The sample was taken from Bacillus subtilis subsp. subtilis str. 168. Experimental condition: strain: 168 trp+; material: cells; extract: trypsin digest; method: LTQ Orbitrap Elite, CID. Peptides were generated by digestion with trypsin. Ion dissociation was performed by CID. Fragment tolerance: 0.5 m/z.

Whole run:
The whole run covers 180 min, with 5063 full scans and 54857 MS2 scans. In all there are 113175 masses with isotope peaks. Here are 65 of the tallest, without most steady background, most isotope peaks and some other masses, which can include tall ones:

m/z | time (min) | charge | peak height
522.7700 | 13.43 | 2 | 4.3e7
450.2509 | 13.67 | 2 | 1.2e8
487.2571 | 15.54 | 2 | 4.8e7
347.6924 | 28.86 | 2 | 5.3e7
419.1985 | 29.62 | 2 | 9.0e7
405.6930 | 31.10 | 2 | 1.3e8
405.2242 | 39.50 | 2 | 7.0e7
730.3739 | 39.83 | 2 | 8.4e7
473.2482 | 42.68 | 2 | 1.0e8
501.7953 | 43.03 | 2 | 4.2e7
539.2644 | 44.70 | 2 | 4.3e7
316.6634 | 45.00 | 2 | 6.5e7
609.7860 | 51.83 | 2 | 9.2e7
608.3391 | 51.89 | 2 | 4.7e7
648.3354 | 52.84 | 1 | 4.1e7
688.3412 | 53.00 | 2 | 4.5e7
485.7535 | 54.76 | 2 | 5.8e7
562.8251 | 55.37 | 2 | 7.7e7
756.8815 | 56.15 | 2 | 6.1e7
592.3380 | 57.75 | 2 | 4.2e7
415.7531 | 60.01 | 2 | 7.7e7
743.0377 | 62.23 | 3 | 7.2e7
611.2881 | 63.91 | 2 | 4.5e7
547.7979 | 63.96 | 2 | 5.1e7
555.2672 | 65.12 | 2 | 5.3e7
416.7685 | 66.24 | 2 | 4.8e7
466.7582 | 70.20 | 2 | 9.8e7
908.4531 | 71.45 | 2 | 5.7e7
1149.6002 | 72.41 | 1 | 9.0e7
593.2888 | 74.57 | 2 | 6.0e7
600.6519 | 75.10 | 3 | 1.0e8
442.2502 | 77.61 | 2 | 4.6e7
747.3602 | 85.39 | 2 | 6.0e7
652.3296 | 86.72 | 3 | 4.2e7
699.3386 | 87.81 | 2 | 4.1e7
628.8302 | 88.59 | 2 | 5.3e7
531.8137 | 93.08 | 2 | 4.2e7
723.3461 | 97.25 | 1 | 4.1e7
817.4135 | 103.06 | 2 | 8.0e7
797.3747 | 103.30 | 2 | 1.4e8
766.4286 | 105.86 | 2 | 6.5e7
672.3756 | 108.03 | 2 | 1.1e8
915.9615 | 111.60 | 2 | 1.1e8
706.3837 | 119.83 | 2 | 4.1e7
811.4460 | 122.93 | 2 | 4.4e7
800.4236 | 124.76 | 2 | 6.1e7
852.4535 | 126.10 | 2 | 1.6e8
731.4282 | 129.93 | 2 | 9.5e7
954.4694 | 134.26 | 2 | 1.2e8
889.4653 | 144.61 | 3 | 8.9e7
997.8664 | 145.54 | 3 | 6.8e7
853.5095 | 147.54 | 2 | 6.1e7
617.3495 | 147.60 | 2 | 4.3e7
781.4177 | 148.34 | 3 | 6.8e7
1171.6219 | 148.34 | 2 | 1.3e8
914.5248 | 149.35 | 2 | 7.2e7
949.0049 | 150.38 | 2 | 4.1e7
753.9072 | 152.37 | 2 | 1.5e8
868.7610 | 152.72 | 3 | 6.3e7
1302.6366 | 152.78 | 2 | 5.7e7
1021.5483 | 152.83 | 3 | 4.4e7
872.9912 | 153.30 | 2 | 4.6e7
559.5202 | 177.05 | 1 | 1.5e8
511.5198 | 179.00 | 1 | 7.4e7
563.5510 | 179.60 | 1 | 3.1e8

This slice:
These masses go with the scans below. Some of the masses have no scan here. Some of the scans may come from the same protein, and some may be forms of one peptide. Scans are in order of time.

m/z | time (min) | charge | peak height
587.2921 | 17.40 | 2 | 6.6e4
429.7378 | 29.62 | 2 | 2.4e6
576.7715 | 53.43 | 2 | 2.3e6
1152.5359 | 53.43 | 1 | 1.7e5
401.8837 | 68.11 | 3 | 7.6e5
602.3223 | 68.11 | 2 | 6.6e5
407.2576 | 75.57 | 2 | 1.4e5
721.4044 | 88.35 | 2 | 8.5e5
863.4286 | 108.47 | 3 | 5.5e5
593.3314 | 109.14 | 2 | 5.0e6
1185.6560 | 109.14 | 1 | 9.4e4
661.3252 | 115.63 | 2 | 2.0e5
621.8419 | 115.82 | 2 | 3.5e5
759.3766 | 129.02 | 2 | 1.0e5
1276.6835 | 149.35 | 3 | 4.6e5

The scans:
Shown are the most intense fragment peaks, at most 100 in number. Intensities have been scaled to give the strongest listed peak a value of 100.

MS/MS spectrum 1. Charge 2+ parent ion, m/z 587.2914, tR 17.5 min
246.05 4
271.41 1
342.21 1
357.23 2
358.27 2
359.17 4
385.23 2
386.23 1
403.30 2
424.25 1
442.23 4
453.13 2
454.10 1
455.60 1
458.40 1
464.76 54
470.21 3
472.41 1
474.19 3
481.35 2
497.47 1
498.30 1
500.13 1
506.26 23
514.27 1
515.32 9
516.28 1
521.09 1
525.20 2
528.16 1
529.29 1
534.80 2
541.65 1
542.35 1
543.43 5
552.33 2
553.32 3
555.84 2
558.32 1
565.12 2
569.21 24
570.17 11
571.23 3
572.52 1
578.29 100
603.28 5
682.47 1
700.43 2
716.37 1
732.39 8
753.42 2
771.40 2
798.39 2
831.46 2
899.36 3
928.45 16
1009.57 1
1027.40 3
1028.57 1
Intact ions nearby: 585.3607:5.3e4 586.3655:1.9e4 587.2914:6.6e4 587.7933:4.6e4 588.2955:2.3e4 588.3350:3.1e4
Interpreted peaks: 474.19 y4, 603.28 y5 +E, 732.39 y6 +E, 831.46 y7 +V, 928.45 y8 +P, 464.76 y8²⁺, 515.32 y9²⁺ +T, 246.05 b3 +SGT, 442.23 b5 +PV, 571.23 b6 +E, 771.40 b8 +EA, 899.36 b9 +Q, 1027.40 b10 +Q, 506.26 y9-H2O²⁺, 534.80 y10-H2O²⁺, 553.32 b6-H2O, 578.29 prec-H2O²⁺, 1028.57 b10 iso1
Proposed peptide: SGTPVEEAQQK
How sure: 99%

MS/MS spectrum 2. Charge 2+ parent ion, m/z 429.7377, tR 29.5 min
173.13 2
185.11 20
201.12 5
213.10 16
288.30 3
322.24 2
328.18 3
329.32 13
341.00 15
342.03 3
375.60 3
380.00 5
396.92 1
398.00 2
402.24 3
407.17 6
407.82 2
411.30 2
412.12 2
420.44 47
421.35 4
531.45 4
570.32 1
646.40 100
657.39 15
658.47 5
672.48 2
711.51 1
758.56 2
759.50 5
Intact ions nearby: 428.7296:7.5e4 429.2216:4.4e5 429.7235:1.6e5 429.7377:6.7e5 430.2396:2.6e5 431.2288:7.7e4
Interpreted peaks: 288.30 y2 +IR, 402.24 y3 +N, 531.45 y4 +E, 646.40 y5 +D, 759.50 y6 +I, 213.10 b2 +VI, 328.18 b3 +D, 185.11 a2, 420.44 prec-H2O²⁺
Proposed peptide: VIDENIR
How sure: 99%

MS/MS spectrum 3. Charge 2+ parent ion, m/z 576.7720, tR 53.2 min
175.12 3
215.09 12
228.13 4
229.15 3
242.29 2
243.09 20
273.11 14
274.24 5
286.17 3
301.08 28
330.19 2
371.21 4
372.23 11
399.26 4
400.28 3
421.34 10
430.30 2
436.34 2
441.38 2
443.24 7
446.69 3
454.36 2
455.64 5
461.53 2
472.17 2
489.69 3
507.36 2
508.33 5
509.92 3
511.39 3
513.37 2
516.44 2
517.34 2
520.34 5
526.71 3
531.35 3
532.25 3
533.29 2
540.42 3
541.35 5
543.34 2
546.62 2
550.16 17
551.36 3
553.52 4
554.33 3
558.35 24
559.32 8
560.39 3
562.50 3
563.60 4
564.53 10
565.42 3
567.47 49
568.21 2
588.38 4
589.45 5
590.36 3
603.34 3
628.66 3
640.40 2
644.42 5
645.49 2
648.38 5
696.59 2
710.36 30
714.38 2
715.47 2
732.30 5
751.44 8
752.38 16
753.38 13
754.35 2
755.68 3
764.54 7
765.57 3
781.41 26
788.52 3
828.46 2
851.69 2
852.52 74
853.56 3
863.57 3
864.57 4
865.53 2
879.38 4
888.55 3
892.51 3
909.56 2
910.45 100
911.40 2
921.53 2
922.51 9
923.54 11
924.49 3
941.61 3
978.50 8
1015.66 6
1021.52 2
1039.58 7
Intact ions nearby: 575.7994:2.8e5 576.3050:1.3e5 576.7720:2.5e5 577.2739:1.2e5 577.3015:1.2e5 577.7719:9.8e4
Interpreted peaks: 175.12 y1 +R, 274.24 y2 +V, 421.34 y3 +F, 550.16 y4 +E, 710.36 y5 +C[+57.0215], 781.41 y6 +A, 910.45 y7 +E, 1039.58 y8 +E, 243.09 b2 +IE, 372.23 b3 +E, 443.24 b4 +A, 603.34 b5 +C[+57.0215], 732.30 b6 +E, 879.38 b7 +F, 978.50 b8 +V, 892.51 y7-H2O, 1021.52 y8-H2O, 714.38 b6-H2O, 215.09 a2, 567.47 prec-H2O²⁺, 551.36 y4 iso1, 911.40 y7 iso1
Proposed peptide: IEEAC[+57.0215]EFVR
How sure: 99%

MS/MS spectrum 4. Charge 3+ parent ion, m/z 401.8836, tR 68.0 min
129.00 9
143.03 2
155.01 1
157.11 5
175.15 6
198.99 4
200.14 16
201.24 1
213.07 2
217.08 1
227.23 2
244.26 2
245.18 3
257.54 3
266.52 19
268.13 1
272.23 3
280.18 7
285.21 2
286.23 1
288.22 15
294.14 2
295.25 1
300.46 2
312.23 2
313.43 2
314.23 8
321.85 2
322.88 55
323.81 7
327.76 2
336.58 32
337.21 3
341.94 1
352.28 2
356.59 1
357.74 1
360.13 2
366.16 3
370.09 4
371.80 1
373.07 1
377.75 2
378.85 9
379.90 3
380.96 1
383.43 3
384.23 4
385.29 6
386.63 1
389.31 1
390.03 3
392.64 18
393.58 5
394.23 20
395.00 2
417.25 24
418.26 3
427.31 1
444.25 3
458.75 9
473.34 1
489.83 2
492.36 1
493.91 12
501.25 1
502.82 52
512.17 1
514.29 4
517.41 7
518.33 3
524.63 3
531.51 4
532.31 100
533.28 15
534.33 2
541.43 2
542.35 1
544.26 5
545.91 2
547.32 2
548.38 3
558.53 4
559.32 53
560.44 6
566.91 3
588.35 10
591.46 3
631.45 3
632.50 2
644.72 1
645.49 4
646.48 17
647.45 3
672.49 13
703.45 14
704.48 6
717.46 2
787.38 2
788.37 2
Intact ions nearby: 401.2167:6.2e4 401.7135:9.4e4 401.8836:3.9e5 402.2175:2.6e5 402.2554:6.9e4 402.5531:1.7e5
Interpreted peaks: 175.15 y1 +R, 288.22 y2 +I, 417.25 y3 +E, 532.31 y4 +D, 322.88 y5²⁺ +I, 502.82 y8²⁺ +PFD, 566.91 y9²⁺ +K, 200.14 b2 +AK, 444.25 b4 +PF, 559.32 b5 +D, 672.49 b6 +I, 336.58 b6²⁺, 394.23 b7²⁺ +D, 458.75 b8²⁺ +E, 157.11 y1-H2O, 514.29 y4-H2O, 314.23 y5-H2O²⁺, 493.91 y8-H2O²⁺, 418.26 y3 iso1, 533.28 y4 iso1, 560.44 b5 iso1
Proposed peptide: AKPFDIDEIR
How sure: 99%

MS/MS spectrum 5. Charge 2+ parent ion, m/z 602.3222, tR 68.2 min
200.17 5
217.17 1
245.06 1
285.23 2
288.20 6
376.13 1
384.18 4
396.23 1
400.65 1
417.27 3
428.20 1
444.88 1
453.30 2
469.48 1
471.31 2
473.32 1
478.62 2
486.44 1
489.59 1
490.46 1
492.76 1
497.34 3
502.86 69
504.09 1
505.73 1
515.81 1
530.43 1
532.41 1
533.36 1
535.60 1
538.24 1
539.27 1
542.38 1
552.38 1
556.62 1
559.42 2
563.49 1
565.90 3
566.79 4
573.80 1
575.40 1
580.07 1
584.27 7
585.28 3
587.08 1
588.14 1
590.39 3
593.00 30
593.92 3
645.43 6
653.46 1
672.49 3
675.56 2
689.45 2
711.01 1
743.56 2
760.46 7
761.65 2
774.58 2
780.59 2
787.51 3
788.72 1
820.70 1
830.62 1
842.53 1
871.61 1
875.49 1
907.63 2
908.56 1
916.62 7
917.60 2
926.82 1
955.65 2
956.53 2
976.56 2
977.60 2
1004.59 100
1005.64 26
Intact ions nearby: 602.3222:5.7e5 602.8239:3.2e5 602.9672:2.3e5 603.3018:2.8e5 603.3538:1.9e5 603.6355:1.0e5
Same neutral mass as scan 4, at another charge and at about the same time. Recurring here: that scan's b2, b6, y2, y3, y8²⁺ and y9²⁺.
Interpreted peaks: 288.20 y2 +IR, 417.27 y3 +E, 645.43 y5 +ID, 760.46 y6 +D, 907.63 y7 +F, 1004.59 y8 +P, 502.86 y8²⁺, 566.79 y9²⁺ +K, 200.17 b2 +AK, 672.49 b6, 787.51 b7 +D, 916.62 b8 +E, 593.00 prec-H2O²⁺, 761.65 y6 iso1, 908.56 y7 iso1, 917.60 b8 iso1, 1005.64 y8 iso1
Proposed peptide: AKPFDIDEIR
How sure: 99%

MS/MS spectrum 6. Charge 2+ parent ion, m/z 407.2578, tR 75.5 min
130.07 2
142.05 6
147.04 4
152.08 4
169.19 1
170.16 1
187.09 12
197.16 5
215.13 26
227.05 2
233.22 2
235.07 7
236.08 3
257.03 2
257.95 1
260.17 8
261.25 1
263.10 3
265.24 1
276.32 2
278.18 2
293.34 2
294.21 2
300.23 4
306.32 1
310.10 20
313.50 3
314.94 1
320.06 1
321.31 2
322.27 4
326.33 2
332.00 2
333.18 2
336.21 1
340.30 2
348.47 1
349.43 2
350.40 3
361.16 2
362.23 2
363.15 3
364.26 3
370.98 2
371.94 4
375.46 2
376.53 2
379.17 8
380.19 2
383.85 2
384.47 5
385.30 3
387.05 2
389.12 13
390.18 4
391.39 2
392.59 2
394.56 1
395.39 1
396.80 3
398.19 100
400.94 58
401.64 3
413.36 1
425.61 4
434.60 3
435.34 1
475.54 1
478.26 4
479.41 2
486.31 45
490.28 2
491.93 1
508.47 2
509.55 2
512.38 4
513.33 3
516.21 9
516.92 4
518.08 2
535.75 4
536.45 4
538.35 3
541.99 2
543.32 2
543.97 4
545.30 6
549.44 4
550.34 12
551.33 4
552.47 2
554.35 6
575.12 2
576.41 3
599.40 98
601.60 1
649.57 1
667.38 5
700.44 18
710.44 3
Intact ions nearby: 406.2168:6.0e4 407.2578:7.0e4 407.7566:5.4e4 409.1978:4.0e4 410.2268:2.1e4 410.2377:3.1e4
Interpreted peaks: 147.04 y1 +K, 260.17 y2 +L, 389.12 y3 +E, 486.31 y4 +P, 599.40 y5 +L, 700.44 y6 +T, 215.13 b2 +LT, 554.35 b5 +LPE, 667.38 b6 +L, 197.16 b2-H2O, 310.10 b3-H2O, 187.09 a2, 398.19 prec-H2O²⁺, 390.18 y3 iso1
Proposed peptide: LTLPELK
How sure: 99%

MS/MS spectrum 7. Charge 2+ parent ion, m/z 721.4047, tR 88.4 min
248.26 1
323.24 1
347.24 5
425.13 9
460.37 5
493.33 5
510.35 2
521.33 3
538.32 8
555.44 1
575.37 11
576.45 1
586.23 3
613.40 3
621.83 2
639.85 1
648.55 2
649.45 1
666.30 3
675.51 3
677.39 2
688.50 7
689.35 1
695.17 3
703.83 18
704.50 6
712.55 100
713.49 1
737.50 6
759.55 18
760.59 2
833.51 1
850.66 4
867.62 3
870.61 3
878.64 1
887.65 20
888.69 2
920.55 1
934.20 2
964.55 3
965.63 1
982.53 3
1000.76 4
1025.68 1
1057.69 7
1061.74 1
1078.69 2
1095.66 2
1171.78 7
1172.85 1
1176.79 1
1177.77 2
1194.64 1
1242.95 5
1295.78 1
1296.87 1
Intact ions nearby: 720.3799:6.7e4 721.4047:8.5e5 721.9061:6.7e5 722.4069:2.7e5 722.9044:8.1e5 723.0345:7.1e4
Interpreted peaks: 248.26 y2 +TK, 347.24 y3 +V, 460.37 y4 +I, 575.37 y5 +D, 688.50 y6 +L, 759.55 y7 +A, 887.65 y8 +Q, 1000.76 y9 +L, 1057.69 y10 +G, 1171.78 y11 +N, 867.62 b9, 982.53 b10 +D, 1095.66 b11 +I, 870.61 y8-NH3, 425.13 b5-NH3, 538.32 b6-NH3, 666.30 b7-NH3, 737.50 b8-NH3, 850.66 b9-NH3, 964.55 b10-H2O, 1078.69 b11-NH3, 712.55 prec-H2O²⁺, 576.45 y5 iso1, 689.35 y6 iso1, 760.59 y7 iso1, 888.69 y8 iso1, 1172.85 y11 iso1
Proposed peptide: QAANGLQALDIVTK
How sure: 99%

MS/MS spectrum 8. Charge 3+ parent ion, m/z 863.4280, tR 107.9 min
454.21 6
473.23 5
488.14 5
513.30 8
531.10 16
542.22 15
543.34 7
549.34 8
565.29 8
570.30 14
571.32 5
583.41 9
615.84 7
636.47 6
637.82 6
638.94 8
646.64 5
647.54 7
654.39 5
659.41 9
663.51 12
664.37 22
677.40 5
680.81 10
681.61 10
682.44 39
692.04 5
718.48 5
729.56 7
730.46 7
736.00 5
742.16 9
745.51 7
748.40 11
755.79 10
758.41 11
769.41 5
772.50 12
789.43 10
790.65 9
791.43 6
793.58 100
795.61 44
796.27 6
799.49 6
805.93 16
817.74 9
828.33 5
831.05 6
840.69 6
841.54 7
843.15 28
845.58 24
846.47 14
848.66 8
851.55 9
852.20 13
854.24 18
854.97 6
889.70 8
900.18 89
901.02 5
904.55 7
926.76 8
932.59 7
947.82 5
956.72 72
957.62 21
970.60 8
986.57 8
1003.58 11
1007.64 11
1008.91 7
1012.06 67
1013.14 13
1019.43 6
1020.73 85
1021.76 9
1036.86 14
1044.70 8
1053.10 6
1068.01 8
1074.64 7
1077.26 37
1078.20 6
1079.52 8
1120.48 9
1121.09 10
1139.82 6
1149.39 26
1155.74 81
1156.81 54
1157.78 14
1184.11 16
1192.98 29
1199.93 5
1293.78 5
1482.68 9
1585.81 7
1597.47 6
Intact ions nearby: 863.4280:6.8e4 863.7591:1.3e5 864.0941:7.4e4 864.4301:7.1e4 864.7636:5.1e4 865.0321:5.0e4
Interpreted peaks: 1044.70 y9, 1585.81 y14, 793.58 y14²⁺, 843.15 y15²⁺ +V, 900.18 y16²⁺ +N, 956.72 y17²⁺ +L, 1020.73 y18²⁺ +Q, 1077.26 y19²⁺ +L, 1120.48 y20²⁺ +S, 1149.39 y21²⁺ +G, 795.61 y22³⁺ +S, 549.34 b6, 677.40 b7 +Q, 904.55 b9 +LN, 1003.58 b10 +V, 1036.86 b19²⁺, 659.41 b7-H2O, 772.50 b8-H2O, 986.57 b10-NH3, 680.81 y12²⁺ or y18³⁺, 1192.98 b22²⁺ or y22²⁺
Proposed peptide: GFSGSLQLNVPEESVFHNEELAGK
How sure: 99%

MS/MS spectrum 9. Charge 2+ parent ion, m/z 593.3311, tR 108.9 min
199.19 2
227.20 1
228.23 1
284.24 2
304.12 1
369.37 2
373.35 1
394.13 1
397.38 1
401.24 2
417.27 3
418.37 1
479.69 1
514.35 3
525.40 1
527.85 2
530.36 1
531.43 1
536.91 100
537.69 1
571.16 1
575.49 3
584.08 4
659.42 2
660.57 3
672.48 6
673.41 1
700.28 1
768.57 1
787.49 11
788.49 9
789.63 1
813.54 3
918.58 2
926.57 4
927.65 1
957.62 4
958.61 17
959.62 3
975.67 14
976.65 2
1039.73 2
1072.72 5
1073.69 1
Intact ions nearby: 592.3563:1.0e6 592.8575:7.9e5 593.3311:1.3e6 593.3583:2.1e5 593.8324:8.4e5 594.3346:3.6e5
Interpreted peaks: 373.35 y3 +ILK, 672.48 y6 +GIE, 787.49 y7 +D, 918.58 y8 +M, 975.67 y9 +G, 1072.72 y10 +P, 536.91 y10²⁺, 514.35 b5, 813.54 b8 +GIE, 926.57 b9 +I, 1039.73 b10 +L, 957.62 y9-H2O, 958.61 y9-NH3, 527.85 y10-H2O²⁺, 673.41 y6 iso1, 927.65 b9 iso1, 959.62 y9-NH3 iso1, 976.65 y9 iso1, 1073.69 y10 iso1
Proposed peptide: IPGMDGIEILK
How sure: 99%

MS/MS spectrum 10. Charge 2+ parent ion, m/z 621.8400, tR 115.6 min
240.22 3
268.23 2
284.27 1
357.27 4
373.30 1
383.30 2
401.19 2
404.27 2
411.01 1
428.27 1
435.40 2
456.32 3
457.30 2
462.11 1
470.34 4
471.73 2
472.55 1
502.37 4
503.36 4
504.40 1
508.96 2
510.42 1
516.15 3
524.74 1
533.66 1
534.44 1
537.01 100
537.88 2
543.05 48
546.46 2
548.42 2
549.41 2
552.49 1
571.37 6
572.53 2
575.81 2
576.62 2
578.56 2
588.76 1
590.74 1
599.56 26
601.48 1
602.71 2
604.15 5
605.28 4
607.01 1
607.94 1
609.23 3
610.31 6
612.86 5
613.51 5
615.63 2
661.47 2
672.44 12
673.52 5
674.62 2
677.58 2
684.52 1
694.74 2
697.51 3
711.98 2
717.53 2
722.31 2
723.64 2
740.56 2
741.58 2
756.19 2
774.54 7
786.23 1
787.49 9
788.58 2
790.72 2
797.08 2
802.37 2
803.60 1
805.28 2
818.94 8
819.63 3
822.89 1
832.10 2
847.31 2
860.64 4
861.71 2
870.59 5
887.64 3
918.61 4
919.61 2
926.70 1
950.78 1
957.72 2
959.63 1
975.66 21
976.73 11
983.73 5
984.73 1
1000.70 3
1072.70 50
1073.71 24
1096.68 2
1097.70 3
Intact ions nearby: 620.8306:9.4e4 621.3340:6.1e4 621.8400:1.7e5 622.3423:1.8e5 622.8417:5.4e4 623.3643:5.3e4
Against scan 9, this peptide measures about 57.02 Da heavier. The peaks in common include scan 9's y6, y7, y8, y9, y10 and y10²⁺. Shifted by that mass: scan 9's b5 to 571.37, b8 to 870.59, b9 to 983.73, b10 to 1096.68.
Interpreted peaks: 502.37 y4, 672.44 y6 +GI, 787.49 y7 +D, 918.61 y8 +M, 975.66 y9 +G, 1072.70 y10 +P, 537.01 y10²⁺, 268.23 b2 +[+57.0215]-IP, 456.32 b4 +GM, 571.37 b5 +D, 741.58 b7 +GI, 870.59 b8 +E, 983.73 b9 +I, 1096.68 b10 +L, 610.31 b6-H2O, 240.22 a2, 572.53 b5 iso1, 673.52 y6 iso1, 788.58 y7 iso1, 919.61 y8 iso1, 976.73 y9 iso1, 984.73 b9 iso1, 1073.71 y10 iso1
Proposed peptide: [+57.0215]-IPGMDGIEILK
How sure: 90%

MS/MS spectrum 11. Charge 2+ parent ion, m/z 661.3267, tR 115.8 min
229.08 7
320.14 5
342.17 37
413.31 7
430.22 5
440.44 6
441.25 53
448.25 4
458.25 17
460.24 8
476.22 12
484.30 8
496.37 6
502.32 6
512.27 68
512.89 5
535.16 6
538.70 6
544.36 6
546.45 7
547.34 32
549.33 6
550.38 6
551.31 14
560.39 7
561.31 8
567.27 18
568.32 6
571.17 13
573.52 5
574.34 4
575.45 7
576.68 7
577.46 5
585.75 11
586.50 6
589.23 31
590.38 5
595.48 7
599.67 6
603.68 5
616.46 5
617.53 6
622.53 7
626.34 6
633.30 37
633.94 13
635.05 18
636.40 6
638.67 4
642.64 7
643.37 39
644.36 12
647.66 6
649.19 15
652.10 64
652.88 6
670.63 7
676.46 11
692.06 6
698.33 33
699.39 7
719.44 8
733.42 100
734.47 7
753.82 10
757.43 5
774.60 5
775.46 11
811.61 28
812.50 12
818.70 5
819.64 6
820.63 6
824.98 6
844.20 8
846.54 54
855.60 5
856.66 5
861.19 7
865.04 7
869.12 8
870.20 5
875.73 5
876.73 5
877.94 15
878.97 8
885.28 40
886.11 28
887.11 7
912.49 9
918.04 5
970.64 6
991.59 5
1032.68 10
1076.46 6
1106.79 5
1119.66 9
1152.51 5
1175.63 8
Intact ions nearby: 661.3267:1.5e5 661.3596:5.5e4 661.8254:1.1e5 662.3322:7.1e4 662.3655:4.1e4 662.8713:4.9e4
Interpreted peaks: 460.24 y4, 547.34 y5 +S, 733.42 y6 +W, 846.54 y7 +I, 1032.68 y8 +W, 1119.66 y9 +S, 476.22 b4, 589.23 b5 +I, 775.46 b6 +W, 991.59 b8 +SE, 1175.63 b10 +LA, 551.31 y9-H2O²⁺, 458.25 b4-H2O, 757.43 b6-H2O, 448.25 a4, 561.31 a5, 652.10 prec-H2O²⁺, 590.38 b5 iso1, 734.47 y6 iso1
Proposed peptide: SDSWIWSELAK
How sure: 99%

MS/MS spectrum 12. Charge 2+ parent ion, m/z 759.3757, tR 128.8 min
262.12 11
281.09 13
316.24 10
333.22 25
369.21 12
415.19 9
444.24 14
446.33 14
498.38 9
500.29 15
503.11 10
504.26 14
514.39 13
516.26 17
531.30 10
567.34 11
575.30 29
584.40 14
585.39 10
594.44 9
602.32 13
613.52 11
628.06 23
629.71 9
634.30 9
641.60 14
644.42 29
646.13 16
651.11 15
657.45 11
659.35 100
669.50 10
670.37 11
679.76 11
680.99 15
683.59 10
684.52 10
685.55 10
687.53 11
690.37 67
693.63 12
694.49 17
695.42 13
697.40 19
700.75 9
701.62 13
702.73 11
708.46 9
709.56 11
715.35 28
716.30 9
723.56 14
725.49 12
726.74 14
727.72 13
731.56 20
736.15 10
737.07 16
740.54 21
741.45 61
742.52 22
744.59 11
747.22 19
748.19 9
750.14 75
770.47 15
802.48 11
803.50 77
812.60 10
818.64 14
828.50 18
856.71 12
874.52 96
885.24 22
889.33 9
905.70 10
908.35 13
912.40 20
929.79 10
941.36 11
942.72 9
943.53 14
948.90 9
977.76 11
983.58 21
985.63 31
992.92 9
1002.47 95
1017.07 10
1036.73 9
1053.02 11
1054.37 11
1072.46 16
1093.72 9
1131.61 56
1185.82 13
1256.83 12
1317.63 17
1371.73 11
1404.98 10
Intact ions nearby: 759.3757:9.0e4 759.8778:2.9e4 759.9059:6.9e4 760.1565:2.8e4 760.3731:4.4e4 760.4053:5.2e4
Interpreted peaks: 262.12 y2 +DK, 333.22 y3 +A, 446.33 y4 +I, 575.30 y5 +E, 690.37 y6 +D, 803.50 y7 +L, 874.52 y8 +A, 1002.47 y9 +Q, 1131.61 y10 +E, 1317.63 y11 +W, 659.35 y11²⁺, 516.26 b4, 644.42 b5 +Q, 715.35 b6 +A, 828.50 b7 +L, 943.53 b8 +D, 1072.46 b9 +E, 1371.73 b12 +IAD, 369.21 b3-H2O, 697.40 b6-H2O, 750.14 prec-H2O²⁺, 716.30 b6 iso1
Proposed peptide: ISWEQALDEIADK
How sure: 99%

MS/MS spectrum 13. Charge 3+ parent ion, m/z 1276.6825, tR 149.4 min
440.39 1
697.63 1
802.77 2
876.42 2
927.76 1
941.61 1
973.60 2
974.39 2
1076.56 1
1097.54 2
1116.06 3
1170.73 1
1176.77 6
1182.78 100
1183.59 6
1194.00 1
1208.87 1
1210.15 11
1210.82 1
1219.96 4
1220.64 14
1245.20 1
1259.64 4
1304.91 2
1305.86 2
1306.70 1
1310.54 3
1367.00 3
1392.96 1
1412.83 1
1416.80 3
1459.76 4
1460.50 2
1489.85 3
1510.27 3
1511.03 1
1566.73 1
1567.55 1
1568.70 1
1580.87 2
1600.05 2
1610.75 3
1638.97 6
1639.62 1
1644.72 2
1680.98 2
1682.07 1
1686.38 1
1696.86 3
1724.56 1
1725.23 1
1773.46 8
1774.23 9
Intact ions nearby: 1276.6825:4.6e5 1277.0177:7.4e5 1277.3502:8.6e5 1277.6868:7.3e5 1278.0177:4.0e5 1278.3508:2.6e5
Interpreted peaks: 1116.06 y20²⁺, 1210.15 y22²⁺ +ST, 1259.64 y23²⁺ +V, 1310.54 y24²⁺ +T, 1459.76 y27²⁺ +SVL, 1610.75 y30²⁺ +SLT, 1638.97 y31²⁺ +G, 1182.78 y34³⁺ +PGN
Proposed peptide: GLLPGNGSLTSVLTVSTGVQPVFIGKPESIIMEQ[+0.9840]AMR
How sure: 40%
Lower-ranked matches: GLLPGNGSLTSVLTVSTGVQ[+0.9840]PVFIGKPESIIMEQAMR (35%)
The fragments leave the site open.

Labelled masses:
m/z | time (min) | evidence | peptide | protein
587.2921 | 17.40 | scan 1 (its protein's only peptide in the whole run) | SGTPVEEAQQK | cdaA (rests on one peptide)
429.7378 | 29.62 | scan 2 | VIDENIR | spo0F
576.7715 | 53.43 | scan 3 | IEEAC[+57.0215]EFVR | yutF
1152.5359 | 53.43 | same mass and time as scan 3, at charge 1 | IEEAC[+57.0215]EFVR | yutF
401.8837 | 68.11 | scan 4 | AKPFDIDEIR | spo0F
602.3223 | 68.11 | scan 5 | AKPFDIDEIR | spo0F
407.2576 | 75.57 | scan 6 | LTLPELK | yyaE
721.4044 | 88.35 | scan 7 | QAANGLQALDIVTK | spo0F
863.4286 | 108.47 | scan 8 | GFSGSLQLNVPEESVFHNEELAGK | yyaE
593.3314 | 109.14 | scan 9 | IPGMDGIEILK | spo0F
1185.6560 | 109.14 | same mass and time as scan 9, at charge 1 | IPGMDGIEILK | spo0F
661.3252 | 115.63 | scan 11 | SDSWIWSELAK | yyaE
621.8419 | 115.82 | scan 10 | [+57.0215]-IPGMDGIEILK | spo0F
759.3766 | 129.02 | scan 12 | ISWEQALDEIADK | yyaE
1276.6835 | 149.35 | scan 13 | GLLPGNGSLTSVLTVSTGVQPVFIGKPESIIMEQ[+0.9840]AMR (only a guess) | yutF, if the peptide is right

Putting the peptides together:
- Scans 2, 4, 5, 7, 9 and 10: 4 peptides of Sporulation initiation phosphotransferase F (spo0F, P06628). These scans cover residues 32-45, 57-67, 71-77 and 103-112 of its 124 residues.
- Scans 6, 8, 11 and 12: 4 peptides of Probable oxidoreductase YyaE (yyaE, P37519). These scans cover residues 75-87, 337-343, 450-460 and 531-554 of its 667 residues.